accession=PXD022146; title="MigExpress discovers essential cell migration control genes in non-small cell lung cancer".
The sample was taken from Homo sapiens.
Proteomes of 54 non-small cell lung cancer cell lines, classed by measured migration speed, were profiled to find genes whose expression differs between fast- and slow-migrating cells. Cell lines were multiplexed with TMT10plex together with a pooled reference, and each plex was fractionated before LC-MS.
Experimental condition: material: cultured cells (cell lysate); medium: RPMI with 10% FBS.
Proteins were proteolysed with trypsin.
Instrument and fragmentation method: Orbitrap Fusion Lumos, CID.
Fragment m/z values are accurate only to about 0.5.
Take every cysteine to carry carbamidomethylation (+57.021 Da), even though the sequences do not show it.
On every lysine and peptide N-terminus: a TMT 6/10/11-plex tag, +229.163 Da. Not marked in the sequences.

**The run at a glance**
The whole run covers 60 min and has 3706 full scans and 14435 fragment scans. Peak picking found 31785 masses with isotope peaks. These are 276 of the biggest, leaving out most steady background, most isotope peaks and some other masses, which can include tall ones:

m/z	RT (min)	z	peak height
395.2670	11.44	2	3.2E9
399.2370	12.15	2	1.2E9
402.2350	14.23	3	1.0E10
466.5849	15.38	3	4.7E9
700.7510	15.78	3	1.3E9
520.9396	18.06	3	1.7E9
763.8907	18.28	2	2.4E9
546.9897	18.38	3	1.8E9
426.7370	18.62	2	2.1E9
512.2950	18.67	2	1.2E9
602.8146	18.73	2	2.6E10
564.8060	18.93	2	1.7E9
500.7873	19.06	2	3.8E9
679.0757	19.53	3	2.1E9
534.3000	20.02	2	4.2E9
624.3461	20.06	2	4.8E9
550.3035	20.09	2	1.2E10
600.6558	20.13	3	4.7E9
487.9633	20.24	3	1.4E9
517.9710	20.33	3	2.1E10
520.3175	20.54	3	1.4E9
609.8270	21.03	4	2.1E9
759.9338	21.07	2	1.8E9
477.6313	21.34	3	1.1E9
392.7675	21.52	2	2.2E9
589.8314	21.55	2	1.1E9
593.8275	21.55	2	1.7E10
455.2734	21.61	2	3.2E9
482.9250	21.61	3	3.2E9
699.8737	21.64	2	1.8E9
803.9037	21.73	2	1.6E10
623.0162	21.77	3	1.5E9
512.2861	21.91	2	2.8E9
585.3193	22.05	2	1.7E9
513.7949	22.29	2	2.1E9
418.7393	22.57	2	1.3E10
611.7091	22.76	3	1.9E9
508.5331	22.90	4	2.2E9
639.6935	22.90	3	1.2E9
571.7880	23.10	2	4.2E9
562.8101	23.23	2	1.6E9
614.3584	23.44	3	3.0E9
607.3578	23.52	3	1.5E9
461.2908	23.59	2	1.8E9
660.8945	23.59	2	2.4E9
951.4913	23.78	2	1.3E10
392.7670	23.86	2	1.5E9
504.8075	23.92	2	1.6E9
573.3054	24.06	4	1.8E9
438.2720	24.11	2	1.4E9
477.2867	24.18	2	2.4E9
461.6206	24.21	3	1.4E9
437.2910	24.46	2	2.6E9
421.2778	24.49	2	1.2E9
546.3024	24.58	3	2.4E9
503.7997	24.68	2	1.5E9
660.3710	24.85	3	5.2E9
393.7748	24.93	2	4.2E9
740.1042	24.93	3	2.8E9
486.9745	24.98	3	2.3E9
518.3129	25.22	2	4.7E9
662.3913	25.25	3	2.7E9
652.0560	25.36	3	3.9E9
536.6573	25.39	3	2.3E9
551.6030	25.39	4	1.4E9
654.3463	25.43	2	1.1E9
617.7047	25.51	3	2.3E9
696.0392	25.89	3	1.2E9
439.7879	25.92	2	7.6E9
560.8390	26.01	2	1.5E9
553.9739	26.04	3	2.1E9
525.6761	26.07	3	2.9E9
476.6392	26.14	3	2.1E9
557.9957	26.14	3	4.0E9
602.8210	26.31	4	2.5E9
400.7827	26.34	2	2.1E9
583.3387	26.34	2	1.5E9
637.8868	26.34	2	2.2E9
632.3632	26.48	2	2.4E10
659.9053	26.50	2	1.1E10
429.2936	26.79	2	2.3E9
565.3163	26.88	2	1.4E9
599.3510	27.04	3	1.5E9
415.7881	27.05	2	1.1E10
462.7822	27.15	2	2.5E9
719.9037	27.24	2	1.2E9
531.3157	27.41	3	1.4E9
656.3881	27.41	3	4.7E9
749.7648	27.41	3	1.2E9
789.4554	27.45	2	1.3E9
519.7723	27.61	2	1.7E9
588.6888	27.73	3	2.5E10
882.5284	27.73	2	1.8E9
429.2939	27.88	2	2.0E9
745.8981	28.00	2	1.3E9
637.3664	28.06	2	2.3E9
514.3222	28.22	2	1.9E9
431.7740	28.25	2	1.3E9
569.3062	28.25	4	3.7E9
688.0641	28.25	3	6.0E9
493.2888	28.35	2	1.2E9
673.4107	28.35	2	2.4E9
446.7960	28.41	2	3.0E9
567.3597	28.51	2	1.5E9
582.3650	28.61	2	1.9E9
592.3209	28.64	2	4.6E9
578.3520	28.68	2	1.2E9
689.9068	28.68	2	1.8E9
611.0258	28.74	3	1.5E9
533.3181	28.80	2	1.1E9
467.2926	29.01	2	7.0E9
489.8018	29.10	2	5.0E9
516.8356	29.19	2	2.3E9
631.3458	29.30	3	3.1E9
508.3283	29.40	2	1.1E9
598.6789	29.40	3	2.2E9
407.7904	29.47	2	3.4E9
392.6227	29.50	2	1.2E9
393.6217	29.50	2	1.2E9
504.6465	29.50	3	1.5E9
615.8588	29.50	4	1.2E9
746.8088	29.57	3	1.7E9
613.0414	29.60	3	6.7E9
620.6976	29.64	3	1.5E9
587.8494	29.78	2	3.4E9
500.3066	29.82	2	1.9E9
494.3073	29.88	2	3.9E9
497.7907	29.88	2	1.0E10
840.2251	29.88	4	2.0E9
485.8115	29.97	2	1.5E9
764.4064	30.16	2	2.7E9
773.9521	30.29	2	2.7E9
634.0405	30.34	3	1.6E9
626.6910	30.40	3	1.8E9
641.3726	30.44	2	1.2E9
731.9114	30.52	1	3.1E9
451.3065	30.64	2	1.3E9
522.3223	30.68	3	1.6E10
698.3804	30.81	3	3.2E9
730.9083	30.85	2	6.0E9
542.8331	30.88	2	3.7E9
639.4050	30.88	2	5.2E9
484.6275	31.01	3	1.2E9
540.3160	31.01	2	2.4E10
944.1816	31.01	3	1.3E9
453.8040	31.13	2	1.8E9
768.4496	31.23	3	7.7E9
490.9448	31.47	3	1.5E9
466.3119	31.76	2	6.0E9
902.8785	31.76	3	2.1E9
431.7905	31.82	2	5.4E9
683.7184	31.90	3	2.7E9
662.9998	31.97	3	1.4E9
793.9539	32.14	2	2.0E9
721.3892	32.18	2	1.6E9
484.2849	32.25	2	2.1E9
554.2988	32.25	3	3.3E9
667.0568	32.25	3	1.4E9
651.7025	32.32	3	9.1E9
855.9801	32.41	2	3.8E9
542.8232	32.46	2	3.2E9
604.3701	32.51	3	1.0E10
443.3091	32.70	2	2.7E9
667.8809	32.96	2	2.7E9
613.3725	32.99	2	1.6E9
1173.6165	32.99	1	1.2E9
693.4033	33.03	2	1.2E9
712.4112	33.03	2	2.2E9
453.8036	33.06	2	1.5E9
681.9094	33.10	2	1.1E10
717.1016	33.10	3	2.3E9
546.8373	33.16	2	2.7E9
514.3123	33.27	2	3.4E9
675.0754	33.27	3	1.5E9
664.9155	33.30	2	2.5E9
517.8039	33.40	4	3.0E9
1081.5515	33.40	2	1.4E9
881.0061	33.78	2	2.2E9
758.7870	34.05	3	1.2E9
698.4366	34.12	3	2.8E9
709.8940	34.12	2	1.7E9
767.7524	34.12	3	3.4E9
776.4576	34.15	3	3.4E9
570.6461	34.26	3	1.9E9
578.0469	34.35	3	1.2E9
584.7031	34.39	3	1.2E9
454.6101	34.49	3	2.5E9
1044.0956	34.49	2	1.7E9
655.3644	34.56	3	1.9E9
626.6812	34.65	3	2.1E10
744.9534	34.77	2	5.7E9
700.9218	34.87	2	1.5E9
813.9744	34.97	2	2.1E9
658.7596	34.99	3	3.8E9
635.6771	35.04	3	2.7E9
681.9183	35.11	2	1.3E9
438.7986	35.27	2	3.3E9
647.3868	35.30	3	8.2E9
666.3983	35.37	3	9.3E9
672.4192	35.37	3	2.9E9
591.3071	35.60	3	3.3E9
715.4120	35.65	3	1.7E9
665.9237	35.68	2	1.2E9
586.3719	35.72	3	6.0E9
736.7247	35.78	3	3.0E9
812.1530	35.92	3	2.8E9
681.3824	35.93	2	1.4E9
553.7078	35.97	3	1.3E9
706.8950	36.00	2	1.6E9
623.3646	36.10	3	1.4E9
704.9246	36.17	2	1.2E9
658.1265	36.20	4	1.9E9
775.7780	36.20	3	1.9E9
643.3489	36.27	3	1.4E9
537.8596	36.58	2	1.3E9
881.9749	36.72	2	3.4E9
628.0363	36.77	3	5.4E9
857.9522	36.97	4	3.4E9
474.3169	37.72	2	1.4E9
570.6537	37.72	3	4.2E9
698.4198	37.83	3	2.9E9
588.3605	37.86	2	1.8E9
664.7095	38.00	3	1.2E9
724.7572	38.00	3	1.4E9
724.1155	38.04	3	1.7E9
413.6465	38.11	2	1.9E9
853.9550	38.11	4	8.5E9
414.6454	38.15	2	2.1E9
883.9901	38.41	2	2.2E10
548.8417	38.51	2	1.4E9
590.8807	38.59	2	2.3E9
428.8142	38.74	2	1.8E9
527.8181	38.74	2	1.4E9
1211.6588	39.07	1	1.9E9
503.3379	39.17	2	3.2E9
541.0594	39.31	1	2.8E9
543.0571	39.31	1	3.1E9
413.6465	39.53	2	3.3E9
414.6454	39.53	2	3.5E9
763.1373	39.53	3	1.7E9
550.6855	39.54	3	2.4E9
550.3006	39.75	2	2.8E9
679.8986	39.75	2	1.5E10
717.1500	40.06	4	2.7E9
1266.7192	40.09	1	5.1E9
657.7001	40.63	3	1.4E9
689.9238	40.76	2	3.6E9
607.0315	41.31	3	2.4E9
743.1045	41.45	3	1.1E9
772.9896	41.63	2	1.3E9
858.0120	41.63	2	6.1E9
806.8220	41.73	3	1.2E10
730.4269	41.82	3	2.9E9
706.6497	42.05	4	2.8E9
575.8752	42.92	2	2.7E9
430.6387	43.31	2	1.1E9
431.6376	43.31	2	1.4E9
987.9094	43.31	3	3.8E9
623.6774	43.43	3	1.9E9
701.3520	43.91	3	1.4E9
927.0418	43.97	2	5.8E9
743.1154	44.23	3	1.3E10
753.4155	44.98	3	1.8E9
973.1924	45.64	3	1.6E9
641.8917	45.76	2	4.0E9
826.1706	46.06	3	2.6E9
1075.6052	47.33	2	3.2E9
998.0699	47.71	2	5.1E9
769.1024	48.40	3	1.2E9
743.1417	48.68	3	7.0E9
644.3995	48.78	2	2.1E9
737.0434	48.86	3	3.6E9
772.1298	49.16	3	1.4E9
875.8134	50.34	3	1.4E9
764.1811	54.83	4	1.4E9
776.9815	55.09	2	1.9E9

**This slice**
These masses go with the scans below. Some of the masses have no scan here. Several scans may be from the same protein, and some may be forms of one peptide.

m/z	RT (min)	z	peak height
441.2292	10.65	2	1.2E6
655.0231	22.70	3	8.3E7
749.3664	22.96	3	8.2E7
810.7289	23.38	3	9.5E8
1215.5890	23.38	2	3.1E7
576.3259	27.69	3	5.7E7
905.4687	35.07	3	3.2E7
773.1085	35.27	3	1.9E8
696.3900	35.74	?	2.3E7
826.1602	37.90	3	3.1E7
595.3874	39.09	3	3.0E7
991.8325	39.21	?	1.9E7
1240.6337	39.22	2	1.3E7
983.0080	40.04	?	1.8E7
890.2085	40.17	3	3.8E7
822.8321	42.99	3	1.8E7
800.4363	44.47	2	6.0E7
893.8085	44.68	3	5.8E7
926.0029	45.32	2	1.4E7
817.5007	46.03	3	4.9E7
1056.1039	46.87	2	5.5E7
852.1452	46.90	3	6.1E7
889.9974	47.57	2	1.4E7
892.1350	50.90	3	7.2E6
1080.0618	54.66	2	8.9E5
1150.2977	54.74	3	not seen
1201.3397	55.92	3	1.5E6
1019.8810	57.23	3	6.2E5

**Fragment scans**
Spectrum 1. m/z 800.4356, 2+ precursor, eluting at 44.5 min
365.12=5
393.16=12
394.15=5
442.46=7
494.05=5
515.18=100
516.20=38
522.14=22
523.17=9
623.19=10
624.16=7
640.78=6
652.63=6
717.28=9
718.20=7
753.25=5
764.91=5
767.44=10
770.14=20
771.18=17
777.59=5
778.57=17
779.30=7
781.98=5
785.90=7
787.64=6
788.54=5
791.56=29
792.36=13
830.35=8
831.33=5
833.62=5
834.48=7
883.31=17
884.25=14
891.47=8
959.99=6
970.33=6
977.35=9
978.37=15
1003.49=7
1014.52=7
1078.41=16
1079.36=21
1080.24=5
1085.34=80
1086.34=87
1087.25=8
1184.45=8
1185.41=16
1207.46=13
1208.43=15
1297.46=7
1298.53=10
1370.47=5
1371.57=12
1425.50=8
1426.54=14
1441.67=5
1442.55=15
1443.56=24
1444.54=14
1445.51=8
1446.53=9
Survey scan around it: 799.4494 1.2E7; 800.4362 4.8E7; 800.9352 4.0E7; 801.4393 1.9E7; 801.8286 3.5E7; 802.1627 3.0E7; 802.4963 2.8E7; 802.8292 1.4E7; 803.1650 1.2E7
Candidates:
1. YETFISDVLQR, 99%
Protein: Protein UXT (UXT, Q9UBK9)
Peak assignments: 515.18 -> y(4) | 1085.34 -> b(7) | 516.20 -> y(4) isotope | 791.56 -> p-H2O++ | 522.14 -> b(2) | 770.14 -> b(4) | 883.31 -> b(5) | 1078.41 -> y(9) | 1207.46 -> y(10) | 393.16 -> b(1) | 623.19 -> b(3) | 717.28 -> y(6) | 977.35 -> y(8) | 523.17 -> b(2) isotope | 1425.50 -> b(10) | 1184.45 -> b(8) | 830.35 -> y(7) | 1297.46 -> b(9) | 970.33 -> b(6) | 365.12 -> a(1) | 831.33 -> y(7) isotope | 753.25 -> b(4)-NH3 | 494.05 -> a(2)

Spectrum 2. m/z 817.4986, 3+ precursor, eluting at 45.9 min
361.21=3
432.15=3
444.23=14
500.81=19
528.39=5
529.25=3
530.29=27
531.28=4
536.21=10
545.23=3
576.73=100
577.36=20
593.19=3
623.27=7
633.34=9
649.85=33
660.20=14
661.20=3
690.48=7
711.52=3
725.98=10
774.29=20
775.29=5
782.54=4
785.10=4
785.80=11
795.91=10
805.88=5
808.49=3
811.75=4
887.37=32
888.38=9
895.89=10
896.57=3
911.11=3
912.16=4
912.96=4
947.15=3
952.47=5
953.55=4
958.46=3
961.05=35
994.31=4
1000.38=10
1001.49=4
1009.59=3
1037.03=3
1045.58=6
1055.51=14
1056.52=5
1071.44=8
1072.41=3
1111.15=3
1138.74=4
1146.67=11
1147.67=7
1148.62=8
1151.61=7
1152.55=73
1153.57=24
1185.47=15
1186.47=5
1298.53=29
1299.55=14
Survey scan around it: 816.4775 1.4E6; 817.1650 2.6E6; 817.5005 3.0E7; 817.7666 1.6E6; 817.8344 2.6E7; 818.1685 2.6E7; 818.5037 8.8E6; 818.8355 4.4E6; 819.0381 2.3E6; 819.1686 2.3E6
Candidates:
1. MALDNLLANLPPAKPGK, 99%
Protein: GTPase-activating protein and VPS9 domain-containing protein 1 (GAPVD1, Q14C86)
Peak assignments: 576.73 -> y(7)++ | 1152.55 -> y(7) | 961.05 -> b(14)++ | 649.85 -> b(10)++ | 887.37 -> b(6) or y(4) | 1298.53 -> b(10) | 530.29 -> y(3) | 1153.57 -> y(7) isotope | 774.29 -> b(5) | 500.81 -> b(7)++ | 1185.47 -> b(9) | 1299.55 -> b(10) isotope | 660.20 -> b(4) | 1055.51 -> y(6) | 444.23 -> y(4)++ or b(6)++ | 725.98 -> y(10)++ | 1000.38 -> b(7) | 895.89 -> y(13)++ | 536.21 -> b(8)++ | 633.34 -> y(8)++ | 1071.44 -> b(8) | 690.48 -> y(9)++ | 1045.58 -> y(16)++ | 1056.52 -> y(6) isotope | 1186.47 -> b(9) isotope | 775.29 -> b(5) isotope | 531.28 -> y(3) isotope | 1001.49 -> b(7) isotope | 1072.41 -> b(8) isotope | 545.23 -> b(3) | 661.20 -> b(4) isotope | 958.46 -> y(5) | 1009.59 -> b(15)++ | 432.15 -> b(2) | 593.19 -> b(9)++

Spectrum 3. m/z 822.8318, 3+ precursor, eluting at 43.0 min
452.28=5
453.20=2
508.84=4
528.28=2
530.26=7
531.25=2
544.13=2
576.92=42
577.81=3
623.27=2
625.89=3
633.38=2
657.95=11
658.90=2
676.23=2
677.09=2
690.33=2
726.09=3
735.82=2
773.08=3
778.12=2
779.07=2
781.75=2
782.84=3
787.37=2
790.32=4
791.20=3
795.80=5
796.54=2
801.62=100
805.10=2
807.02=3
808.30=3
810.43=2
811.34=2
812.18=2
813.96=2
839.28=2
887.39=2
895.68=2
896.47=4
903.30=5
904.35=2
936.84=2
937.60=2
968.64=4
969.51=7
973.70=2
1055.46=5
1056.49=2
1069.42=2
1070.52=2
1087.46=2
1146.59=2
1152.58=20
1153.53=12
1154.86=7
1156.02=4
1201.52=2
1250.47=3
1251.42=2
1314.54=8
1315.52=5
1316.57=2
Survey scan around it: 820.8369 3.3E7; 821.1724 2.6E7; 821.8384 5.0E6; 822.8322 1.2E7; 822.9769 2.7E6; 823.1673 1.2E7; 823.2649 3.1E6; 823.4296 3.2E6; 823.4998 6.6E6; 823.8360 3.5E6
Relative to scan 2, the neutral mass is about 16.00 Da heavier. Shared peaks include that scan's y(3), y(6), y(7), y(7)++, y(8)++ and y(9)++. Moved by the same mass, divided by the ion's charge: that scan's b(4) to 676.23, b(8) to 1087.46, b(9) to 1201.52, b(10) to 1314.54, b(10)++ to 657.95.
Candidates:
1. M(ox)ALDNLLANLPPAKPGK, 99%
Protein: GTPase-activating protein and VPS9 domain-containing protein 1 (GAPVD1, Q14C86)
Peak assignments: 576.92 -> y(7)++ | 1152.58 -> y(7) | 1153.53 -> y(7) isotope | 657.95 -> b(10)++ | 1314.54 -> b(10) | 530.26 -> y(3) | 1055.46 -> y(6) | 1315.52 -> b(10) isotope | 903.30 -> b(6) | 676.23 -> b(4) | 690.33 -> y(9)++ | 633.38 -> y(8)++ | 904.35 -> b(6) isotope | 1087.46 -> b(8) | 1201.52 -> b(9) | 531.25 -> y(3) isotope | 1056.49 -> y(6) isotope

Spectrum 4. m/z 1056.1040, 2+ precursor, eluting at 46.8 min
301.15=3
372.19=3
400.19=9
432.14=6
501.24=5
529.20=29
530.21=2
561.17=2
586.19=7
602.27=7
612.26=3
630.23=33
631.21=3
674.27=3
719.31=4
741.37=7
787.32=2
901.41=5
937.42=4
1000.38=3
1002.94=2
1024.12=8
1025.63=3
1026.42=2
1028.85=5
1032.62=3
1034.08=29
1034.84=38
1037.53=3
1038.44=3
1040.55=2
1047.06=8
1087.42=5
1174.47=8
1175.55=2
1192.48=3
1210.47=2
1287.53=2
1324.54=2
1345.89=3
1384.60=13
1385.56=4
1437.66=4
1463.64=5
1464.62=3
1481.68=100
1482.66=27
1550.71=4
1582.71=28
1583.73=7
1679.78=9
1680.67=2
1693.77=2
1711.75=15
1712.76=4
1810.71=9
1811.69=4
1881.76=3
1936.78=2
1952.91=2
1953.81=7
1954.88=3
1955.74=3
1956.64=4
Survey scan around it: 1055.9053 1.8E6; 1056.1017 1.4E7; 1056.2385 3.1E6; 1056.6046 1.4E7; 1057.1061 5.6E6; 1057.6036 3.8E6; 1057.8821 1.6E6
Candidates:
1. AVETPPLSSVNLLEGLSR, 99%
Protein: GTPase-activating protein and VPS9 domain-containing protein 1 (GAPVD1, Q14C86)
Peak assignments: 1481.68 -> y(14) | 630.23 -> b(4) | 529.20 -> b(3) | 1582.71 -> y(15) | 1482.66 -> y(14) isotope | 1711.75 -> y(16) | 1384.60 -> y(13) | 1679.78 -> b(14) | 400.19 -> b(2) | 1810.71 -> y(17) | 1047.06 -> p-H2O++ | 1174.47 -> y(11) | 1583.73 -> y(15) isotope | 741.37 -> y(14)++ | 602.27 -> a(4) | 432.14 -> y(4) | 1087.42 -> y(10) | 901.41 -> y(8) | 501.24 -> a(3) | 1463.64 -> y(14)-H2O | 1811.69 -> y(17) isotope | 937.42 -> b(7) | 1712.76 -> y(16) isotope | 1437.66 -> b(12) | 1550.71 -> b(13) | 1385.56 -> y(13) isotope | 372.19 -> a(2) | 301.15 -> b(1) | 674.27 -> y(6) | 631.21 -> b(4) isotope | 612.26 -> b(4)-H2O | 1192.48 -> b(10)-H2O | 1000.38 -> y(9) | 1210.47 -> b(10) | 1324.54 -> b(11) | 1680.67 -> b(14) isotope | 1693.77 -> y(16)-H2O | 1175.55 -> y(11) isotope | 530.21 -> b(3) isotope | 787.32 -> y(7) | 1936.78 -> b(17) | 1287.53 -> y(12) | 561.17 -> y(5)

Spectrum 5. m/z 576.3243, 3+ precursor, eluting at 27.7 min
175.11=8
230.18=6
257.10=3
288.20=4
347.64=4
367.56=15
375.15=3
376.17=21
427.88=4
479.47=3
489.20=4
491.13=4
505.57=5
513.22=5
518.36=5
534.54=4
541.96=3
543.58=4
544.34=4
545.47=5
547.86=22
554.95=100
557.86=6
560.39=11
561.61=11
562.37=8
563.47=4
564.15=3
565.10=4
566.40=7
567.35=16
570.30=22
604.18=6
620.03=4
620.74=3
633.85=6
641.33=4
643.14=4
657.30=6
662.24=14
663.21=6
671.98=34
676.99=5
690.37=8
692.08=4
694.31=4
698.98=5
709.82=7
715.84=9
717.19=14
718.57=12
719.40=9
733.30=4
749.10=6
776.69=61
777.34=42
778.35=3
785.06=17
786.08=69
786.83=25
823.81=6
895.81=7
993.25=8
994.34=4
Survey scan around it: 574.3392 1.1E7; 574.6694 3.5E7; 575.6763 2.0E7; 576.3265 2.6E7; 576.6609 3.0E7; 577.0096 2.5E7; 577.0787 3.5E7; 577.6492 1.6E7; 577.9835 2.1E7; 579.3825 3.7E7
Candidates:
1. TCILFESKDR, 98%
Protein: E3 ubiquitin-protein ligase DTX3L (DTX3L, Q8TDB6)
Peak assignments: 776.69 -> b(9)++ | 570.30 -> p-H2O+++ | 367.56 -> y(4)++ | 717.19 -> b(4) | 175.11 -> y(1) | 604.18 -> b(3) | 505.57 -> y(6)++ | 491.13 -> b(2)

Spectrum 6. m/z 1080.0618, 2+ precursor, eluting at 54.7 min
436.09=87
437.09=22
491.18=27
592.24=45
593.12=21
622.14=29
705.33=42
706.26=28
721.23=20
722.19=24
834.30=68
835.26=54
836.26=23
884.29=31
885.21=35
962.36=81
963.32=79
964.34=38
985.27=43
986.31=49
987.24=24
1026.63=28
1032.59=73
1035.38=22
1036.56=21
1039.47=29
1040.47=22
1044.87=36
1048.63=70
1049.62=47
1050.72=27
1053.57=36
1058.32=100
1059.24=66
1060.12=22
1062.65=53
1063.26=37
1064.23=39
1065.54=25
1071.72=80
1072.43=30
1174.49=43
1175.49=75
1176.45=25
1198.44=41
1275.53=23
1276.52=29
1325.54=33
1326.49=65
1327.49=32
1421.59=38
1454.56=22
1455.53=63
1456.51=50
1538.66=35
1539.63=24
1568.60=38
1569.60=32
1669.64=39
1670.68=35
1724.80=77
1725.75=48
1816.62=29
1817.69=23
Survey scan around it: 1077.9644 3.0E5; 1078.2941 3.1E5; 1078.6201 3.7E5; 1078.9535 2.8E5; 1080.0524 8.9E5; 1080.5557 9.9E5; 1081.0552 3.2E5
Candidates:
1. NFTLEQIVTYVADTCR, 99%
Protein: Schlafen family member 13 (SLFN13, Q68D06)
Peak assignments: 436.09 -> y(3) | 962.36 -> b(6) | 834.30 -> b(5) | 592.24 -> b(3) | 1174.49 -> b(8) | 985.27 -> y(8) | 705.33 -> b(4) | 1325.54 -> y(11) | 884.29 -> y(7) | 622.14 -> y(5) | 491.18 -> b(2) | 1275.53 -> b(9) | 437.09 -> y(3) isotope | 1454.56 -> y(12) | 593.12 -> b(3) isotope | 721.23 -> y(6)

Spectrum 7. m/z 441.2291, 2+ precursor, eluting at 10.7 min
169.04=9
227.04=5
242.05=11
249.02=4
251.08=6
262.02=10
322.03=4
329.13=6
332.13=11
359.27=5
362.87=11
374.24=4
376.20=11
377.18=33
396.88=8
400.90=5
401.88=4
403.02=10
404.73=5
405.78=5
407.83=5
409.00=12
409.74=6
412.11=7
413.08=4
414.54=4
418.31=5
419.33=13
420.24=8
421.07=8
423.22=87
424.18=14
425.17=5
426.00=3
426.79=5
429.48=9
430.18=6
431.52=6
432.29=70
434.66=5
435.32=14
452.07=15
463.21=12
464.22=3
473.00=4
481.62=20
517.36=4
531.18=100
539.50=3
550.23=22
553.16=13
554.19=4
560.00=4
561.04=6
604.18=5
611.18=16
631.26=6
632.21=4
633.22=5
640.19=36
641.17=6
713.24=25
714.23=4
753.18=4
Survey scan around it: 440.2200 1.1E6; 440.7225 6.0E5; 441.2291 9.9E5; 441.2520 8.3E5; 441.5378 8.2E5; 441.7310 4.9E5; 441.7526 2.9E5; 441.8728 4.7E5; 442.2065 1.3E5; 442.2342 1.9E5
Candidates: no peptide assigned

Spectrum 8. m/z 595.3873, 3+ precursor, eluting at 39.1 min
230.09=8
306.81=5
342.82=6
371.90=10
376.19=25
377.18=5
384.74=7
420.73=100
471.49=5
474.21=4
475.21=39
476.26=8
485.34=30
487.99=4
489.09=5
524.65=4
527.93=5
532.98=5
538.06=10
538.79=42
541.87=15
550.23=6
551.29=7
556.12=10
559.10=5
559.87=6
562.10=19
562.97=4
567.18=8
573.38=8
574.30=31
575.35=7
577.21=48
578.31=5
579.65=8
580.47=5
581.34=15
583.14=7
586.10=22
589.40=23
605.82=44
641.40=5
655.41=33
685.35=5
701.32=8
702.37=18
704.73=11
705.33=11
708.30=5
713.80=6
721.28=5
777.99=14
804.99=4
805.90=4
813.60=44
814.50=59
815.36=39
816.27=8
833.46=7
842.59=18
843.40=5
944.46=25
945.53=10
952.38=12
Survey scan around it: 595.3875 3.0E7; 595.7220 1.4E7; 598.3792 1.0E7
Candidates:
1. LLRIDELQVVK, 99%
Protein: E3 ubiquitin-protein ligase UBR5 (UBR5, O95071)
Peak assignments: 420.73 -> b(5)++ | 605.82 -> b(8)++ | 475.21 -> y(2) | 655.41 -> b(9)++ | 574.30 -> y(3) | 485.34 -> b(6)++ | 376.19 -> y(1) | 944.46 -> y(6) | 589.40 -> p-H2O+++ | 702.37 -> y(4) | 541.87 -> b(7)++ | 705.33 -> b(10)++ | 945.53 -> y(6) isotope | 476.26 -> y(2) isotope | 575.35 -> y(3) isotope | 721.28 -> y(10)++ | 377.18 -> y(1) isotope | 685.35 -> y(4)-NH3

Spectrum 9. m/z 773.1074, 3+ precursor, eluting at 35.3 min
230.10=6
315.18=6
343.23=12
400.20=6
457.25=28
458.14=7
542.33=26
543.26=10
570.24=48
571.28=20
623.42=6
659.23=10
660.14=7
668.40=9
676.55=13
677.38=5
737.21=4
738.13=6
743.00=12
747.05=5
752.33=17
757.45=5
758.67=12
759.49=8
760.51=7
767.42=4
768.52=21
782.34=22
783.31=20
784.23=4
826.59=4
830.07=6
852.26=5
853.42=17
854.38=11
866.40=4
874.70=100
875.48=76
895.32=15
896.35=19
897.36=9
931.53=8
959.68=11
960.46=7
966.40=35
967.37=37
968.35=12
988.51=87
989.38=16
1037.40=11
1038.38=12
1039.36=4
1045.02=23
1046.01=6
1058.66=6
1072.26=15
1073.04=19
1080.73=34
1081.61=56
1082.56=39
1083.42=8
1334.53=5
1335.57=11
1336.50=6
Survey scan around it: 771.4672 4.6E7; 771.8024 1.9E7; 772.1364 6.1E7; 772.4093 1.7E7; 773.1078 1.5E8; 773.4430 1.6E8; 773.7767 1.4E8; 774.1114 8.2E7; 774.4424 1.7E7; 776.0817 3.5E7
Candidates:
1. LGGIPDALPTVAAPRPVCQR, 99%
Protein: Programmed cell death protein 2-like (PDCD2L, Q9BRP1)
Peak assignments: 874.70 -> y(16)++ | 988.51 -> y(19)++ | 570.24 -> b(4) | 966.40 -> b(8) | 457.25 -> b(3) | 542.33 -> a(4) | 782.34 -> b(6) | 768.52 -> y(14)++ | 571.28 -> b(4) isotope | 752.33 -> b(14)++ | 853.42 -> b(7) | 1072.26 -> b(19)++ | 895.32 -> y(7)-NH3 | 676.55 -> y(12)++ | 743.00 -> b(14)-H2O++ | 343.23 -> b(1) | 854.38 -> b(7) isotope | 959.68 -> y(18)++ | 1037.40 -> y(9)-NH3 | 659.23 -> y(5) | 458.14 -> b(3) isotope | 315.18 -> a(1) | 400.20 -> b(2) | 623.42 -> b(11)-H2O++ | 830.07 -> b(15)++

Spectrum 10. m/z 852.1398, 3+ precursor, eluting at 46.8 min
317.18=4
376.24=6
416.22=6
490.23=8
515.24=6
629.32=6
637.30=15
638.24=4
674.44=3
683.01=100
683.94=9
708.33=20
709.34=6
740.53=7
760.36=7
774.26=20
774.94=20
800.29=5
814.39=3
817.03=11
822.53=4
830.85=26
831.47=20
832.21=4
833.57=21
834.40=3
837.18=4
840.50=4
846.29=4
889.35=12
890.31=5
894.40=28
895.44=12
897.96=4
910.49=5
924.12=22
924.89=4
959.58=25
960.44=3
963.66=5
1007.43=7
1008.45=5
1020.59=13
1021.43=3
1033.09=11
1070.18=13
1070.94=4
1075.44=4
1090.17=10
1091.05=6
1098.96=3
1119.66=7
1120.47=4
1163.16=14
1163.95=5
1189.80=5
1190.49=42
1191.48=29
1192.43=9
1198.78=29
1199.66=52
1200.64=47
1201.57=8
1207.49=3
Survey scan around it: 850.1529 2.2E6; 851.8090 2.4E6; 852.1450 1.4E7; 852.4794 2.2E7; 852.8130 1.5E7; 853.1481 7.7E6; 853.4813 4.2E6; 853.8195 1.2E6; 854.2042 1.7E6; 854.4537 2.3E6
Candidates:
1. SVVNMEWDKIWAFNK, 90%
Protein: Bifunctional glutamate/proline--tRNA ligase (EPRS1, P07814)
Peak assignments: 683.01 -> y(7)++ | 1190.49 -> b(8) | 1191.48 -> b(8) isotope | 894.40 -> y(5) | 830.85 -> b(10)++ | 959.58 -> b(12)++ | 924.12 -> b(11)++ | 833.57 -> y(9)++ | 708.33 -> y(4) | 774.26 -> b(9)++ | 637.30 -> y(3) | 1020.59 -> y(12)++ | 1070.18 -> y(13)++ | 889.35 -> b(6) | 895.44 -> y(5) isotope | 1033.09 -> b(13)++ | 1090.17 -> b(14)++ | 490.23 -> y(2) | 1119.66 -> y(14)++ | 760.36 -> b(5) | 740.53 -> y(8)++ | 1007.43 -> y(6) | 629.32 -> b(4) | 515.24 -> b(3) | 709.34 -> y(4) isotope | 416.22 -> b(2) | 376.24 -> y(1) | 963.66 -> y(11)++ | 890.31 -> b(6) isotope | 1008.45 -> y(6) isotope | 1075.44 -> b(7) | 638.24 -> y(3) isotope | 897.96 -> y(10)++ | 317.18 -> b(1)

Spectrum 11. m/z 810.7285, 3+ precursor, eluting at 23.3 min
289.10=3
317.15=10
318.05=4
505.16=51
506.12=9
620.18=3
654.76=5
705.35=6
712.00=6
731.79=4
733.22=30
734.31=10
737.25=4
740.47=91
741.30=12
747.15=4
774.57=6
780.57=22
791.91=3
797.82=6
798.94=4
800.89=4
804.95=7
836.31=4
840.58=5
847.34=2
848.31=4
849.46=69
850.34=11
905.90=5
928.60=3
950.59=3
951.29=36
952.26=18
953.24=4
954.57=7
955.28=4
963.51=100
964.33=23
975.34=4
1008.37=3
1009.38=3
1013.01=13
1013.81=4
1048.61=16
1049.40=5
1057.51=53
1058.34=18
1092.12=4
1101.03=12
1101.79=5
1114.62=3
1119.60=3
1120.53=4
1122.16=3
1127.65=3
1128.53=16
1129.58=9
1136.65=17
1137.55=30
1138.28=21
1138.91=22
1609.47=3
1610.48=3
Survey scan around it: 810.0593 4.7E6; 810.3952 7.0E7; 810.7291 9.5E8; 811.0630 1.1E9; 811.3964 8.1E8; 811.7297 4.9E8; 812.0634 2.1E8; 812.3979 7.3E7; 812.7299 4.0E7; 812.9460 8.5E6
Candidates:
1. SPCYVDKNCDLDVACR, 99%
Protein: Aldehyde dehydrogenase, dimeric NADP-preferring (ALDH3A1, P30838)
Peak assignments: 963.51 -> b(12)++ | 740.47 -> y(10)++ | 849.46 -> b(10)++ | 1057.51 -> y(15)++ | 505.16 -> y(4) | 951.29 -> b(6) | 733.22 -> y(6) | 952.26 -> b(6) isotope | 1128.53 -> b(15)++ | 1048.61 -> b(14)++ or y(15)-H2O++ | 1013.01 -> b(13)++ | 317.15 -> b(1) | 734.31 -> y(6) isotope | 506.12 -> y(4) isotope | 712.00 -> b(8)++ | 797.82 -> y(11)++ | 705.35 -> y(15)+++ | 905.90 -> b(11)++ | 654.76 -> b(7)++ | 836.31 -> b(5) | 848.31 -> y(7) | 737.25 -> b(4) | 1119.60 -> b(15)-H2O++ | 620.18 -> y(5) | 289.10 -> a(1) | 1008.37 -> y(8) | 791.91 -> b(9)++ | 847.34 -> y(12)++

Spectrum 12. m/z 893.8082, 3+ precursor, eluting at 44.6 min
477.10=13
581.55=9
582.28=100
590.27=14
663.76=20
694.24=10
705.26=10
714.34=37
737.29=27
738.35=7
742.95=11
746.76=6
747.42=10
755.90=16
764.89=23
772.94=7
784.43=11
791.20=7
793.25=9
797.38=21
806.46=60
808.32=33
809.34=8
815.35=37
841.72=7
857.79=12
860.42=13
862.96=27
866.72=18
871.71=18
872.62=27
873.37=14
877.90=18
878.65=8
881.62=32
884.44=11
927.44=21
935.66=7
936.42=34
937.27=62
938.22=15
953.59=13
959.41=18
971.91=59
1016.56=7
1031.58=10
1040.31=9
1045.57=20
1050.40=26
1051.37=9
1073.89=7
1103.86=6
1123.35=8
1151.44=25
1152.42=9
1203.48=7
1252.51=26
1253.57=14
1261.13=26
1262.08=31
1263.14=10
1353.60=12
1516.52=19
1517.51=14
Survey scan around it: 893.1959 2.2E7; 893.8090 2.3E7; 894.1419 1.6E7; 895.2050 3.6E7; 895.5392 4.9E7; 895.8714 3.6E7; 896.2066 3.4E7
Candidates:
1. EKFAGGDYTTTIEAFISASGR, 99%
Protein: Bifunctional glutamate/proline--tRNA ligase (EPRS1, P07814)
Peak assignments: 582.28 -> b(7)++ | 937.27 -> y(9) | 806.46 -> b(11)-H2O++ | 971.91 -> b(14)++ | 714.34 -> b(9)++ | 815.35 -> b(11)++ | 936.42 -> b(13)++ | 808.32 -> y(8) | 862.96 -> b(12)-H2O++ | 737.29 -> y(7) | 1252.51 -> y(12) | 1050.40 -> y(10) | 1151.44 -> y(11) | 764.89 -> b(10)++ | 927.44 -> b(13)-H2O++ | 663.76 -> b(8)++ | 1045.57 -> b(15)++ | 1516.52 -> y(14) | 871.71 -> b(12)++ | 755.90 -> b(10)-H2O++ | 938.22 -> y(9) isotope | 590.27 -> y(6) | 1253.57 -> y(12) isotope | 1517.51 -> y(14) isotope | 873.37 -> y(17)++ | 477.10 -> y(5) | 1353.60 -> y(13) | 1051.37 -> y(10) isotope | 1152.42 -> y(11) isotope | 809.34 -> y(8) isotope | 791.20 -> y(8)-NH3 | 738.35 -> y(7) isotope

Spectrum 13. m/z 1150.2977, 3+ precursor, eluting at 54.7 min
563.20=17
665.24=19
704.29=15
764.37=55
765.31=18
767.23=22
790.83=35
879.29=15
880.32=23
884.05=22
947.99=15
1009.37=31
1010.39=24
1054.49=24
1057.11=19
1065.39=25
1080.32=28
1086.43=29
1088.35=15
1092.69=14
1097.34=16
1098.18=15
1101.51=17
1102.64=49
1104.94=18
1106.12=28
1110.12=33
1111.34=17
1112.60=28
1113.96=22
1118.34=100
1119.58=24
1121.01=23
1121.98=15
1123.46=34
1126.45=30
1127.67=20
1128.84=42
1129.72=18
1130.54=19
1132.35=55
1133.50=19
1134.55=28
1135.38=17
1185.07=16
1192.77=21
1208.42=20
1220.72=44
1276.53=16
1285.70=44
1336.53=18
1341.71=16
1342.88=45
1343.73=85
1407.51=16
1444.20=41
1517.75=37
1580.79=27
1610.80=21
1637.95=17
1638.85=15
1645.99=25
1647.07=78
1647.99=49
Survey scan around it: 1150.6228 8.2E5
Candidates:
1. WFGFLEAQQAFQSVGTKWDVSTTK, 99%
Protein: Bifunctional glutamate/proline--tRNA ligase (EPRS1, P07814)
Peak assignments: 764.37 -> y(5) | 1342.88 -> b(19)++ | 1220.72 -> y(18)++ | 1444.20 -> y(22)++ | 1517.75 -> y(23)++ | 790.83 -> y(10)++ or y(17)+++ | 1009.37 -> b(6) | 1080.32 -> b(7) | 1580.79 -> y(10) | 1065.39 -> y(7) | 1010.39 -> b(6) isotope | 880.32 -> b(5) | 1121.01 -> y(16)++ | 884.05 -> y(12)++ | 767.23 -> b(4) | 1192.77 -> b(17)++ | 1208.42 -> b(8) | 1057.11 -> y(15)++ | 665.24 -> y(4) | 765.31 -> y(5) isotope | 1336.53 -> b(9) | 563.20 -> b(2) | 1407.51 -> b(10) | 1185.07 -> y(17)++ | 1341.71 -> y(20)++ | 947.99 -> y(13)++ | 879.29 -> y(6)

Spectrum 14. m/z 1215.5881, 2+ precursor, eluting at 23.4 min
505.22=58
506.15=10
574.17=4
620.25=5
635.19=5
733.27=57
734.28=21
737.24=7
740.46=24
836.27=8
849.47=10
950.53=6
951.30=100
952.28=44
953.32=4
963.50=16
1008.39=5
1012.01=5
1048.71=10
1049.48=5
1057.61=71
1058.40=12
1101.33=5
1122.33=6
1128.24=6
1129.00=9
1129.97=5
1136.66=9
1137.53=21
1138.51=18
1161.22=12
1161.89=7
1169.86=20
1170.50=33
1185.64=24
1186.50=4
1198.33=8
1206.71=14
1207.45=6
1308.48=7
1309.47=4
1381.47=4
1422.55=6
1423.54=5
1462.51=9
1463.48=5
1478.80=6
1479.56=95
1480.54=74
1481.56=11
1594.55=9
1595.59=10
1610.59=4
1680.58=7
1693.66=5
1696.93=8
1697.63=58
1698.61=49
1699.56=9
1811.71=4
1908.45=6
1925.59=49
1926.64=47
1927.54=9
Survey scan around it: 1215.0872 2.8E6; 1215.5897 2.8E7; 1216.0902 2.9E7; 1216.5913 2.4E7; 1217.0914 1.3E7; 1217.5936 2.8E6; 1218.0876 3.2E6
The same neutral mass as scan 11, in a different charge state and at about the same time. Recurring here: scan 11's b(10)++, b(12)++, y(4), y(5), y(6), y(8), y(10)++ and y(15)++.
Candidates:
1. SPCYVDKNCDLDVACR, 99%
Protein: Aldehyde dehydrogenase, dimeric NADP-preferring (ALDH3A1, P30838)
Peak assignments: 951.30 -> b(6) | 1479.56 -> y(10) | 1480.54 -> y(10) isotope | 1057.61 -> y(15)++ | 505.22 -> y(4) | 1697.63 -> b(10) | 733.27 -> y(6) | 1925.59 -> b(12) | 1698.61 -> b(10) isotope | 1926.64 -> b(12) isotope | 952.28 -> b(6) isotope | 740.46 -> y(10)++ | 734.28 -> y(6) isotope | 963.50 -> b(12)++ | 1206.71 -> p-H2O++ | 849.47 -> b(10)++ | 506.15 -> y(4) isotope | 1595.59 -> y(11) isotope | 1594.55 -> y(11) | 1462.51 -> y(10)-NH3 | 836.27 -> b(5) | 737.24 -> b(4) | 1308.48 -> b(7) | 1680.58 -> b(10)-NH3 | 1122.33 -> y(9) | 1422.55 -> b(8) | 1008.39 -> y(8) | 1693.66 -> y(12) | 1423.54 -> b(8) isotope | 1463.48 -> y(10)-NH3 isotope | 620.25 -> y(5) | 1309.47 -> b(7) isotope | 574.17 -> b(3)

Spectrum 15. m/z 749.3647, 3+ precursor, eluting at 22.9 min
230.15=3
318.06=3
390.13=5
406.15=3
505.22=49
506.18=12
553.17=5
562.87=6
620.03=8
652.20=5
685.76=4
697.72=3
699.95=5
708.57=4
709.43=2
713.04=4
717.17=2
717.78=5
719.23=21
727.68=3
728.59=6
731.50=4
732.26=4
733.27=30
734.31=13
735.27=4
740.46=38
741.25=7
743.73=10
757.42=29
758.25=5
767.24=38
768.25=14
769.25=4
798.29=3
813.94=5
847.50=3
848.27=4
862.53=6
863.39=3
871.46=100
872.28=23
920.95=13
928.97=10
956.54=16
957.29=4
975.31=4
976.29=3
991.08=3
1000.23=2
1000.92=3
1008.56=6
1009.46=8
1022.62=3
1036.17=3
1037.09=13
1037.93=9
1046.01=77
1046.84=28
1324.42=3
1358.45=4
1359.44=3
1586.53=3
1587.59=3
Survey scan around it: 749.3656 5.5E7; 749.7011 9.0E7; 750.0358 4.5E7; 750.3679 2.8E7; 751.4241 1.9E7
Compared with scan 14, the neutral mass is about 184.09 Da lighter. Recurring here: scan 14's y(4), y(6) and y(10)++. Moved by the same mass, divided by the ion's charge: scan 14's b(3) to 390.13 (b(1) here), b(4) to 553.17 (b(2) here), b(5) to 652.20 (b(3) here), b(6) to 767.24 (b(4) here), b(10)++ to 757.42 (b(8)++ here).
Candidates:
1. CYVDKNCDLDVACR, 99%
Protein: Aldehyde dehydrogenase, dimeric NADP-preferring (ALDH3A1, P30838)
Peak assignments: 871.46 -> b(10)++ | 505.22 -> y(4) | 740.46 -> y(10)++ | 767.24 -> b(4) | 733.27 -> y(6) | 757.42 -> b(8)++ | 956.54 -> b(12)++ | 768.25 -> b(4) isotope | 920.95 -> b(11)++ | 734.31 -> y(6) isotope | 506.18 -> y(4) isotope | 928.97 -> y(13)++ | 562.87 -> b(5)++ | 652.20 -> b(3) | 813.94 -> b(9)++ | 699.95 -> b(7)++ | 390.13 -> b(1) | 553.17 -> b(2) | 848.27 -> y(7) | 798.29 -> y(11)++ | 847.50 -> y(12)++ | 318.06 -> y(2)-NH3 | 406.15 -> y(3)

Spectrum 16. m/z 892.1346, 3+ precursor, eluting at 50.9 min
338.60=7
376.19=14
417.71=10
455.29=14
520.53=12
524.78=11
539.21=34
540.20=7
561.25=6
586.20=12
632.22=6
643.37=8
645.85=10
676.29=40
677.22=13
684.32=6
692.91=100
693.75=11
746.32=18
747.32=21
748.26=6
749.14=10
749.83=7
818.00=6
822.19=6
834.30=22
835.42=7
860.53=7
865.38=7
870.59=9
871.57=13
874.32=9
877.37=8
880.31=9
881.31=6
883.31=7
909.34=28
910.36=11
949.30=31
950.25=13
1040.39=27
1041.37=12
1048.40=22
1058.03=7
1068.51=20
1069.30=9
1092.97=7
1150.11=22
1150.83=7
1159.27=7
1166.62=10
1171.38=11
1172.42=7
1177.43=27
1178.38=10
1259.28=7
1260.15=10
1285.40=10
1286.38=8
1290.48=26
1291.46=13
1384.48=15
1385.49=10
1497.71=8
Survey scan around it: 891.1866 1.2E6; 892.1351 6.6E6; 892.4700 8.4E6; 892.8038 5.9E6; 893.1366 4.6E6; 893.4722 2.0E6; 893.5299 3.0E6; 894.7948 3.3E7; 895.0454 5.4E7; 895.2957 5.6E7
Candidates:
1. LFAANYMMNVIEVDSAHYK, 99%
Protein: E3 ubiquitin-protein ligase DTX3L (DTX3L, Q8TDB6)
Peak assignments: 692.91 -> b(10)++ | 676.29 -> y(3) | 539.21 -> y(2) | 949.30 -> y(6) | 909.34 -> b(6) | 1040.39 -> b(7) | 1177.43 -> y(8) | 1290.48 -> y(9) | 834.30 -> y(5) | 1048.40 -> y(7) | 1150.11 -> b(18)++ | 747.32 -> y(4) | 1068.51 -> b(17)++ | 746.32 -> b(5) | 1384.48 -> b(10) | 376.19 -> y(1) | 455.29 -> b(6)++ | 950.25 -> y(6) isotope | 1291.46 -> y(9) isotope | 677.22 -> y(3) isotope | 1041.37 -> b(7) isotope | 586.20 -> b(8)++ | 1171.38 -> b(8) | 524.78 -> y(7)++ | 910.36 -> b(6) isotope | 1178.38 -> y(8) isotope | 1166.62 -> y(18)++ | 1285.40 -> b(9) | 645.85 -> y(9)++ | 1385.49 -> b(10) isotope | 749.14 -> b(11)++ | 417.71 -> y(5)++ | 874.32 -> y(13)-H2O++ | 1286.38 -> b(9) isotope | 1497.71 -> b(11) | 643.37 -> b(9)++ | 1172.42 -> b(8) isotope | 1092.97 -> y(17)++ | 540.20 -> y(2) isotope | 883.31 -> y(13)++ | 835.42 -> y(5) isotope | 338.60 -> y(3)++ | 561.25 -> b(3) | 818.00 -> y(12)++ | 632.22 -> b(4) | 748.26 -> y(4) isotope

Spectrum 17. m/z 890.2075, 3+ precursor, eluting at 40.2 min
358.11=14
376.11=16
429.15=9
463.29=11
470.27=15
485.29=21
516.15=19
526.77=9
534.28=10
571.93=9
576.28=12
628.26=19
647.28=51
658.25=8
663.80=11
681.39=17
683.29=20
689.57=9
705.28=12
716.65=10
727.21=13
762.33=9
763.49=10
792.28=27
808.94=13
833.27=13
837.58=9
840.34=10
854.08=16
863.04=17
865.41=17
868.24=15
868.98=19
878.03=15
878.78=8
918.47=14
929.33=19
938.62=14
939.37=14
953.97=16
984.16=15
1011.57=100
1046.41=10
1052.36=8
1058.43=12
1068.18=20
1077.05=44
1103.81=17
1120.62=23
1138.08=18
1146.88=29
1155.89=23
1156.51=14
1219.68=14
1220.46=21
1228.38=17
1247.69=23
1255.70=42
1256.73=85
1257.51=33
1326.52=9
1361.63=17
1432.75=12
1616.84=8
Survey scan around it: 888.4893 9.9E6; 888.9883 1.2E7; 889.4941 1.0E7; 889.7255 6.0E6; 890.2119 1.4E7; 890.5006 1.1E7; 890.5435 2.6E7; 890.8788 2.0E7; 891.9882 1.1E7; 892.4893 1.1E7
Candidates:
1. QASPNIVIALAGNKADLASK, 99%
Protein: Ras-related protein Rab-5C (RAB5C, P51148)
Peak assignments: 1011.57 -> b(16)++ | 647.28 -> y(4) | 1077.05 -> y(17)++ | 1120.62 -> y(18)++ | 683.29 -> b(12)++ | 1068.18 -> b(17)++ or y(17)-H2O++ | 1138.08 -> b(19)-H2O++ | 1103.81 -> b(18)++ | 1361.63 -> y(9) | 681.39 -> y(9)++ | 865.41 -> y(13)++ | 376.11 -> y(1) | 953.97 -> b(15)++ | 939.37 -> b(7) | 918.47 -> b(14)++ | 358.11 -> b(1) | 1156.51 -> y(19)++ | 808.94 -> y(12)++ | 727.21 -> b(5) | 833.27 -> y(6) | 1432.75 -> y(10) | 463.29 -> y(2) | 534.28 -> y(3) | 840.34 -> b(6) | 762.33 -> y(5) | 429.15 -> b(2) | 1616.84 -> y(12) | 1052.36 -> b(8)

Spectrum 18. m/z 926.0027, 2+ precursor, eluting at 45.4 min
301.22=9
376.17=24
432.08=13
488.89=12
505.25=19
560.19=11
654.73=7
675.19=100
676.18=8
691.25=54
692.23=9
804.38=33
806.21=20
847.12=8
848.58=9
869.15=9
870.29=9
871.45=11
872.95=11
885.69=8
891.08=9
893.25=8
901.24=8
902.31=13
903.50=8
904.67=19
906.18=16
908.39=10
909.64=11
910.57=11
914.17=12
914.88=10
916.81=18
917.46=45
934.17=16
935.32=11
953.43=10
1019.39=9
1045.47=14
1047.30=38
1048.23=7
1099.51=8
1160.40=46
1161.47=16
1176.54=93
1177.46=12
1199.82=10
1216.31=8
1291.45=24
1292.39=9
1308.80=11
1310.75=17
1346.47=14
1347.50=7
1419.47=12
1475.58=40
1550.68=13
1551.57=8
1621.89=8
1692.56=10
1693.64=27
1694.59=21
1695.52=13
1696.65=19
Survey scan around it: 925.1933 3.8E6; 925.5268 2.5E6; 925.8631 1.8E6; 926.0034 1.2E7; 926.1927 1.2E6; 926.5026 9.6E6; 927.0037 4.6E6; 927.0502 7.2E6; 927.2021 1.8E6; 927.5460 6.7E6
Candidates:
1. AMQDMQLLWEK, 99%
Protein: SURP and G-patch domain-containing protein 1 (SUGP1, Q8IWZ8)
Peak assignments: 675.19 -> b(4) | 1176.54 -> y(7) | 691.25 -> y(3) | 1160.40 -> b(8) | 917.46 -> y(5) | 1475.58 -> b(10) | 1047.30 -> b(7) | 804.38 -> y(4) | 376.17 -> y(1) | 1291.45 -> y(8) | 806.21 -> b(5) | 505.25 -> y(2) | 916.81 -> p-H2O++ | 934.17 -> b(6) | 1161.47 -> b(8) isotope | 1045.47 -> y(6) | 1346.47 -> b(9) | 432.08 -> b(2) | 1550.68 -> y(10) | 1177.46 -> y(7) isotope | 1419.47 -> y(9) | 560.19 -> b(3) | 935.32 -> b(6) isotope | 1292.39 -> y(8) isotope | 1019.39 -> a(7) | 692.23 -> y(3) isotope | 1551.57 -> y(10) isotope | 676.18 -> b(4) isotope | 1347.50 -> b(9) isotope | 1048.23 -> b(7) isotope

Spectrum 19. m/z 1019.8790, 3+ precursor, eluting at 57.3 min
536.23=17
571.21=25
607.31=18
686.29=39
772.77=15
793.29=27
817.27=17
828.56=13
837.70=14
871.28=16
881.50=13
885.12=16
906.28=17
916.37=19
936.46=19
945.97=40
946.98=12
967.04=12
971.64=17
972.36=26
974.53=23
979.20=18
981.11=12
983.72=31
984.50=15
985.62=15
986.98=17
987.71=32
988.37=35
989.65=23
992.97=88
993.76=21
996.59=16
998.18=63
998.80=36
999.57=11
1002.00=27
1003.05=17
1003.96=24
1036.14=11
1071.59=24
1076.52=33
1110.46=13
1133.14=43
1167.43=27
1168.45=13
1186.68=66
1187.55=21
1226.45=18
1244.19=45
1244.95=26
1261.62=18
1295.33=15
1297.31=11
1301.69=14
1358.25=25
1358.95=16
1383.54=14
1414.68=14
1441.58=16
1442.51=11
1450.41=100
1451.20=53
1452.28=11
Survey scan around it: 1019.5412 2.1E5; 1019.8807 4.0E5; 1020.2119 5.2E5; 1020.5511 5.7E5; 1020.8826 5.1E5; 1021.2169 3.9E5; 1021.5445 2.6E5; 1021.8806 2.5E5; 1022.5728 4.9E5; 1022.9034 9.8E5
Candidates:
1. LIDDMVAQAMKSEGGFIWACK, 99%
Protein: Isocitrate dehydrogenase [NADP] cytoplasmic (IDH1, O75874)
Peak assignments: 1186.68 -> y(17)++ or b(9) | 1244.19 -> y(18)++ | 1133.14 -> b(17)++ | 945.97 -> b(13)++ | 686.29 -> b(4) | 1076.52 -> b(16)++ | 793.29 -> y(4) | 1167.43 -> y(8) | 972.36 -> y(13)++ | 1358.25 -> y(20)++ | 571.21 -> b(3) | 1071.59 -> y(15)++ | 974.53 -> b(14)++ | 916.37 -> b(6) | 936.46 -> y(12)++ | 1261.62 -> b(19)++ | 1226.45 -> b(18)++ | 607.31 -> y(3) | 906.28 -> y(5) | 817.27 -> b(5) | 536.23 -> y(2) | 871.28 -> y(11)++ | 1301.69 -> y(19)++ | 1383.54 -> y(10) | 881.50 -> b(12)++ | 1168.45 -> y(8) isotope | 1110.46 -> y(7) | 1036.14 -> y(14)++

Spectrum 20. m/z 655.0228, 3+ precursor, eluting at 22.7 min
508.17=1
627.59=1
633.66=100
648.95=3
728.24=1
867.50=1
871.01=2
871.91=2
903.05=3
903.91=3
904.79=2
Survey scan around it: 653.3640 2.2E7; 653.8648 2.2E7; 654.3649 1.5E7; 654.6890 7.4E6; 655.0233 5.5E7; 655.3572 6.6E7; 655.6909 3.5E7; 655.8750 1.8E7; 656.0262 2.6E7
Candidates:
1. YDEMVESM(ox)KK, 50%
2. YDEM(ox)VESMKK, 10%
Protein: 14-3-3 protein epsilon (YWHAE, P62258), if the peptide is right
Peak assignments for the leading candidate: 648.95 -> p-H2O+++ | 867.50 -> b(5)

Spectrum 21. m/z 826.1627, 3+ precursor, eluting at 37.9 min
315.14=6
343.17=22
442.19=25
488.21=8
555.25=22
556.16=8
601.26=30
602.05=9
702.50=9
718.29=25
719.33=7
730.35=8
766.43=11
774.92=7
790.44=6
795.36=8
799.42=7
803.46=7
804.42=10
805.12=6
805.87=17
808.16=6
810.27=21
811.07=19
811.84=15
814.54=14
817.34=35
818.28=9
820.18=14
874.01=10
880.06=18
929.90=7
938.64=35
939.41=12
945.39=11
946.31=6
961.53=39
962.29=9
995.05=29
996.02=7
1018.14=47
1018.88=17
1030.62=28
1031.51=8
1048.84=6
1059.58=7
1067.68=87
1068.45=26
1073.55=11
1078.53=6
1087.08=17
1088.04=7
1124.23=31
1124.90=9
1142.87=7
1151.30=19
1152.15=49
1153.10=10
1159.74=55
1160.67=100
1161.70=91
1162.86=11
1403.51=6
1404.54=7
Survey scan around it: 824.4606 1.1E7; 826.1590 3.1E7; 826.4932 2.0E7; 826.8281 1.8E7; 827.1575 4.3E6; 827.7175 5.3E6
Candidates:
1. IVIYVQQTTNKELAIER, 99%
Protein: Rab GTPase-activating protein 1 (RABGAP1, Q9Y3P9)
Peak assignments: 1067.68 -> y(16)++ | 1152.15 -> b(16)++ | 1018.14 -> y(15)++ | 961.53 -> y(14)++ | 938.64 -> b(12)++ | 817.34 -> b(5) | 601.26 -> y(5) | 995.05 -> b(13)++ | 1030.62 -> b(14)++ | 442.19 -> b(2) | 718.29 -> b(4) | 343.17 -> b(1) | 555.25 -> b(3) | 880.06 -> y(13)++ | 1087.08 -> b(15)++ | 820.18 -> p-H2O+++ | 1073.55 -> b(7) | 766.43 -> y(11)++ | 945.39 -> b(6) | 874.01 -> b(11)++ | 818.28 -> b(5) isotope | 702.50 -> y(10)++ | 488.21 -> y(4) | 556.16 -> b(3) isotope | 730.35 -> y(6) | 719.33 -> b(4) isotope | 799.42 -> b(5)-H2O | 946.31 -> b(6) isotope | 315.14 -> a(1)

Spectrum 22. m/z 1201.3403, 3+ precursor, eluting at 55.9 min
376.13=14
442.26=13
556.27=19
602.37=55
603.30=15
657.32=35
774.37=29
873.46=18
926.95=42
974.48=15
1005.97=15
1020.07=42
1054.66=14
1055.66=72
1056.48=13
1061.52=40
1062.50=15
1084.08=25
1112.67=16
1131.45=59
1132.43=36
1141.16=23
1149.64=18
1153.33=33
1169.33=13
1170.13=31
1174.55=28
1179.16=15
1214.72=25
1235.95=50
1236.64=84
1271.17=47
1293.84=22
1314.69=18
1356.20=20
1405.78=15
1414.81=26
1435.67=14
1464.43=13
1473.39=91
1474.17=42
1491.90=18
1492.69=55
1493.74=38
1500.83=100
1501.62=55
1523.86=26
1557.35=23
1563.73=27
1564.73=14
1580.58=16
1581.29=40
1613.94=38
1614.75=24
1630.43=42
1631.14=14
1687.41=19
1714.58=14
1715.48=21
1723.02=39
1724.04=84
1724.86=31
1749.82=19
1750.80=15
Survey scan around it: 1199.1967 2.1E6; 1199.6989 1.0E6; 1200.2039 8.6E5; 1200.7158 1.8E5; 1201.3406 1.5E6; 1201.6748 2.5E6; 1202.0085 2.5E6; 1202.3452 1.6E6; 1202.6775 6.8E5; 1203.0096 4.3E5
Candidates:
1. LVNTPYVDNSYKWAGGGFLSTVGDLLK, 99%
Protein: Serine beta-lactamase-like protein LACTB, mitochondrial (LACTB, P83111)
Peak assignments: 1500.83 -> b(24)++ | 1473.39 -> y(23)++ | 1236.64 -> y(19)++ | 1055.66 -> b(14)++ | 1131.45 -> b(8) | 1492.69 -> y(13) | 602.37 -> y(3) | 1271.17 -> b(19)++ | 1020.07 -> b(13)++ | 926.95 -> b(12)++ | 1630.43 -> y(26)++ | 1061.52 -> y(8) | 1581.29 -> y(25)++ | 1613.94 -> b(26)++ | 1493.74 -> y(13) isotope | 1132.43 -> b(8) isotope | 657.32 -> b(4) | 774.37 -> y(5) | 1174.55 -> y(9) | 1563.73 -> y(14) | 1414.81 -> b(22)++ | 1523.86 -> y(24)++ | 1214.72 -> b(18)++ | 1084.08 -> b(15)++ | 1141.16 -> b(17)++ | 1557.35 -> b(25)++ | 1293.84 -> y(20)++ | 1356.20 -> b(21)-H2O++ | 556.27 -> b(3) | 1749.82 -> y(15) | 1314.69 -> b(20)++ or b(10)-H2O | 1491.90 -> b(24)-H2O++ | 873.46 -> y(6) | 1112.67 -> b(16)++ | 974.48 -> y(7) | 603.30 -> y(3) isotope | 1405.78 -> b(22)-H2O++ | 1062.50 -> y(8) isotope | 1179.16 -> y(18)++ | 1750.80 -> y(15) isotope | 1564.73 -> y(14) isotope | 376.13 -> y(1) | 1435.67 -> y(12) | 1464.43 -> y(23)-H2O++ | 442.26 -> b(2)

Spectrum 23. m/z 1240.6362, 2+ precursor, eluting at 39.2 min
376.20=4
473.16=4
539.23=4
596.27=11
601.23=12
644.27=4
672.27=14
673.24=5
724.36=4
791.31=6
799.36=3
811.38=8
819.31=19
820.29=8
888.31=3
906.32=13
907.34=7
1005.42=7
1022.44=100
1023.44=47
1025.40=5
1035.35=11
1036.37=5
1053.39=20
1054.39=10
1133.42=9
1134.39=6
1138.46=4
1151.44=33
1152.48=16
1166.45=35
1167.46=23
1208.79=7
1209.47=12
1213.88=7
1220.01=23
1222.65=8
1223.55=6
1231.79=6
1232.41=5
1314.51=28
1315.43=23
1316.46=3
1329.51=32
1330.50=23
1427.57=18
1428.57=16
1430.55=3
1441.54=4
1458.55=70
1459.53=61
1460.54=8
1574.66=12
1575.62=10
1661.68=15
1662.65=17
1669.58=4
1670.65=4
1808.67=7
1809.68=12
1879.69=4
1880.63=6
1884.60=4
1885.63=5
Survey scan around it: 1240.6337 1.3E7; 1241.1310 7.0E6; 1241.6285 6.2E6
Candidates:
1. ENQAFSFLYEPNSQGYK, 99%
Protein: SURP and G-patch domain-containing protein 1 (SUGP1, Q8IWZ8)
Peak assignments: 1022.44 -> y(7) | 1458.55 -> b(10) | 1459.53 -> b(10) isotope | 1023.44 -> y(7) isotope | 1166.45 -> b(8) | 1151.44 -> y(8) | 1329.51 -> b(9) | 1314.51 -> y(9) | 1315.43 -> y(9) isotope | 1167.46 -> b(8) isotope | 1330.50 -> b(9) isotope | 1053.39 -> b(7) | 819.31 -> b(5) | 1427.57 -> y(10) | 1662.65 -> y(12) isotope | 1152.48 -> y(8) isotope | 1428.57 -> y(10) isotope | 1661.68 -> y(12) | 672.27 -> b(4) | 906.32 -> b(6) | 601.23 -> b(3) | 1574.66 -> y(11) | 596.27 -> y(3) | 1035.35 -> b(7)-H2O | 1054.39 -> b(7) isotope | 1575.62 -> y(11) isotope | 1133.42 -> y(8)-H2O | 811.38 -> y(5) | 820.29 -> b(5) isotope | 1808.67 -> y(13) | 1005.42 -> y(7)-NH3 | 791.31 -> a(5) | 1025.40 -> a(7) | 673.24 -> b(4) isotope | 1879.69 -> y(14) | 724.36 -> y(4) | 644.27 -> a(4) | 1670.65 -> b(12) isotope | 1441.54 -> b(10)-NH3 | 1138.46 -> a(8) | 376.20 -> y(1) | 1669.58 -> b(12) | 473.16 -> b(2) | 539.23 -> y(2) | 1430.55 -> a(10) | 888.31 -> b(6)-H2O

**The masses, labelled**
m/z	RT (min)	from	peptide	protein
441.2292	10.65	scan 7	unknown	-
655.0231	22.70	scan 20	YDEMVESM(ox)KK (only a guess)	YWHAE, if the peptide is right
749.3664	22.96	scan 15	CYVDKNCDLDVACR	ALDH3A1
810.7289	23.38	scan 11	SPCYVDKNCDLDVACR	ALDH3A1
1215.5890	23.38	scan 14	SPCYVDKNCDLDVACR	ALDH3A1
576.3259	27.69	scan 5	TCILFESKDR	DTX3L
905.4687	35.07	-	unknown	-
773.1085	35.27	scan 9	LGGIPDALPTVAAPRPVCQR	PDCD2L
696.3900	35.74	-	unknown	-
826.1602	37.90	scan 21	IVIYVQQTTNKELAIER	RABGAP1
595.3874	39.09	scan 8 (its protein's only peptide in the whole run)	LLRIDELQVVK	UBR5 (rests on one peptide)
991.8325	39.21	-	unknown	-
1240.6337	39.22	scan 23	ENQAFSFLYEPNSQGYK	SUGP1
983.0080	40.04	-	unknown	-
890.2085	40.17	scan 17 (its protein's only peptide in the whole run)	QASPNIVIALAGNKADLASK	RAB5C (rests on one peptide)
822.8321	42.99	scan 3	M(ox)ALDNLLANLPPAKPGK	GAPVD1
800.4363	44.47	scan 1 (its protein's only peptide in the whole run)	YETFISDVLQR	UXT (rests on one peptide)
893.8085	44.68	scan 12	EKFAGGDYTTTIEAFISASGR	EPRS1
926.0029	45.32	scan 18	AMQDMQLLWEK	SUGP1
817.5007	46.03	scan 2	MALDNLLANLPPAKPGK	GAPVD1
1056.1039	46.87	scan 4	AVETPPLSSVNLLEGLSR	GAPVD1
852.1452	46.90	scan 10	SVVNMEWDKIWAFNK	EPRS1
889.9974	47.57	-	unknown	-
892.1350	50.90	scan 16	LFAANYMMNVIEVDSAHYK	DTX3L
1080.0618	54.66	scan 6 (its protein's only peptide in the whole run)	NFTLEQIVTYVADTCR	SLFN13 (rests on one peptide)
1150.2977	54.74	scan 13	WFGFLEAQQAFQSVGTKWDVSTTK	EPRS1
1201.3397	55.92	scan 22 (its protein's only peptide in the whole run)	LVNTPYVDNSYKWAGGGFLSTVGDLLK	LACTB (rests on one peptide)
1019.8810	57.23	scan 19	LIDDMVAQAMKSEGGFIWACK	IDH1

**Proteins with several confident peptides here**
- Scans 2, 3 and 4: 2 peptides of GTPase-activating protein and VPS9 domain-containing protein 1 (GAPVD1, Q14C86). These scans cover residues 387-404 and 435-451 of its 1478 residues.
- Scans 5 and 16: 2 peptides of E3 ubiquitin-protein ligase DTX3L (DTX3L, Q8TDB6). These scans cover residues 368-386 and 416-425 of its 740 residues.
- Scans 10, 12 and 13: 3 peptides of Bifunctional glutamate/proline--tRNA ligase (EPRS1, P07814). These scans cover residues 150-173, 483-497 and 1214-1234 of its 1512 residues.
- Scans 11, 14 and 15: 2 peptides of Aldehyde dehydrogenase, dimeric NADP-preferring (ALDH3A1, P30838). These scans cover residues 215-230 of its 453 residues.
- Scans 18 and 23: 2 peptides of SURP and G-patch domain-containing protein 1 (SUGP1, Q8IWZ8). These scans cover residues 291-307 and 464-474 of its 645 residues.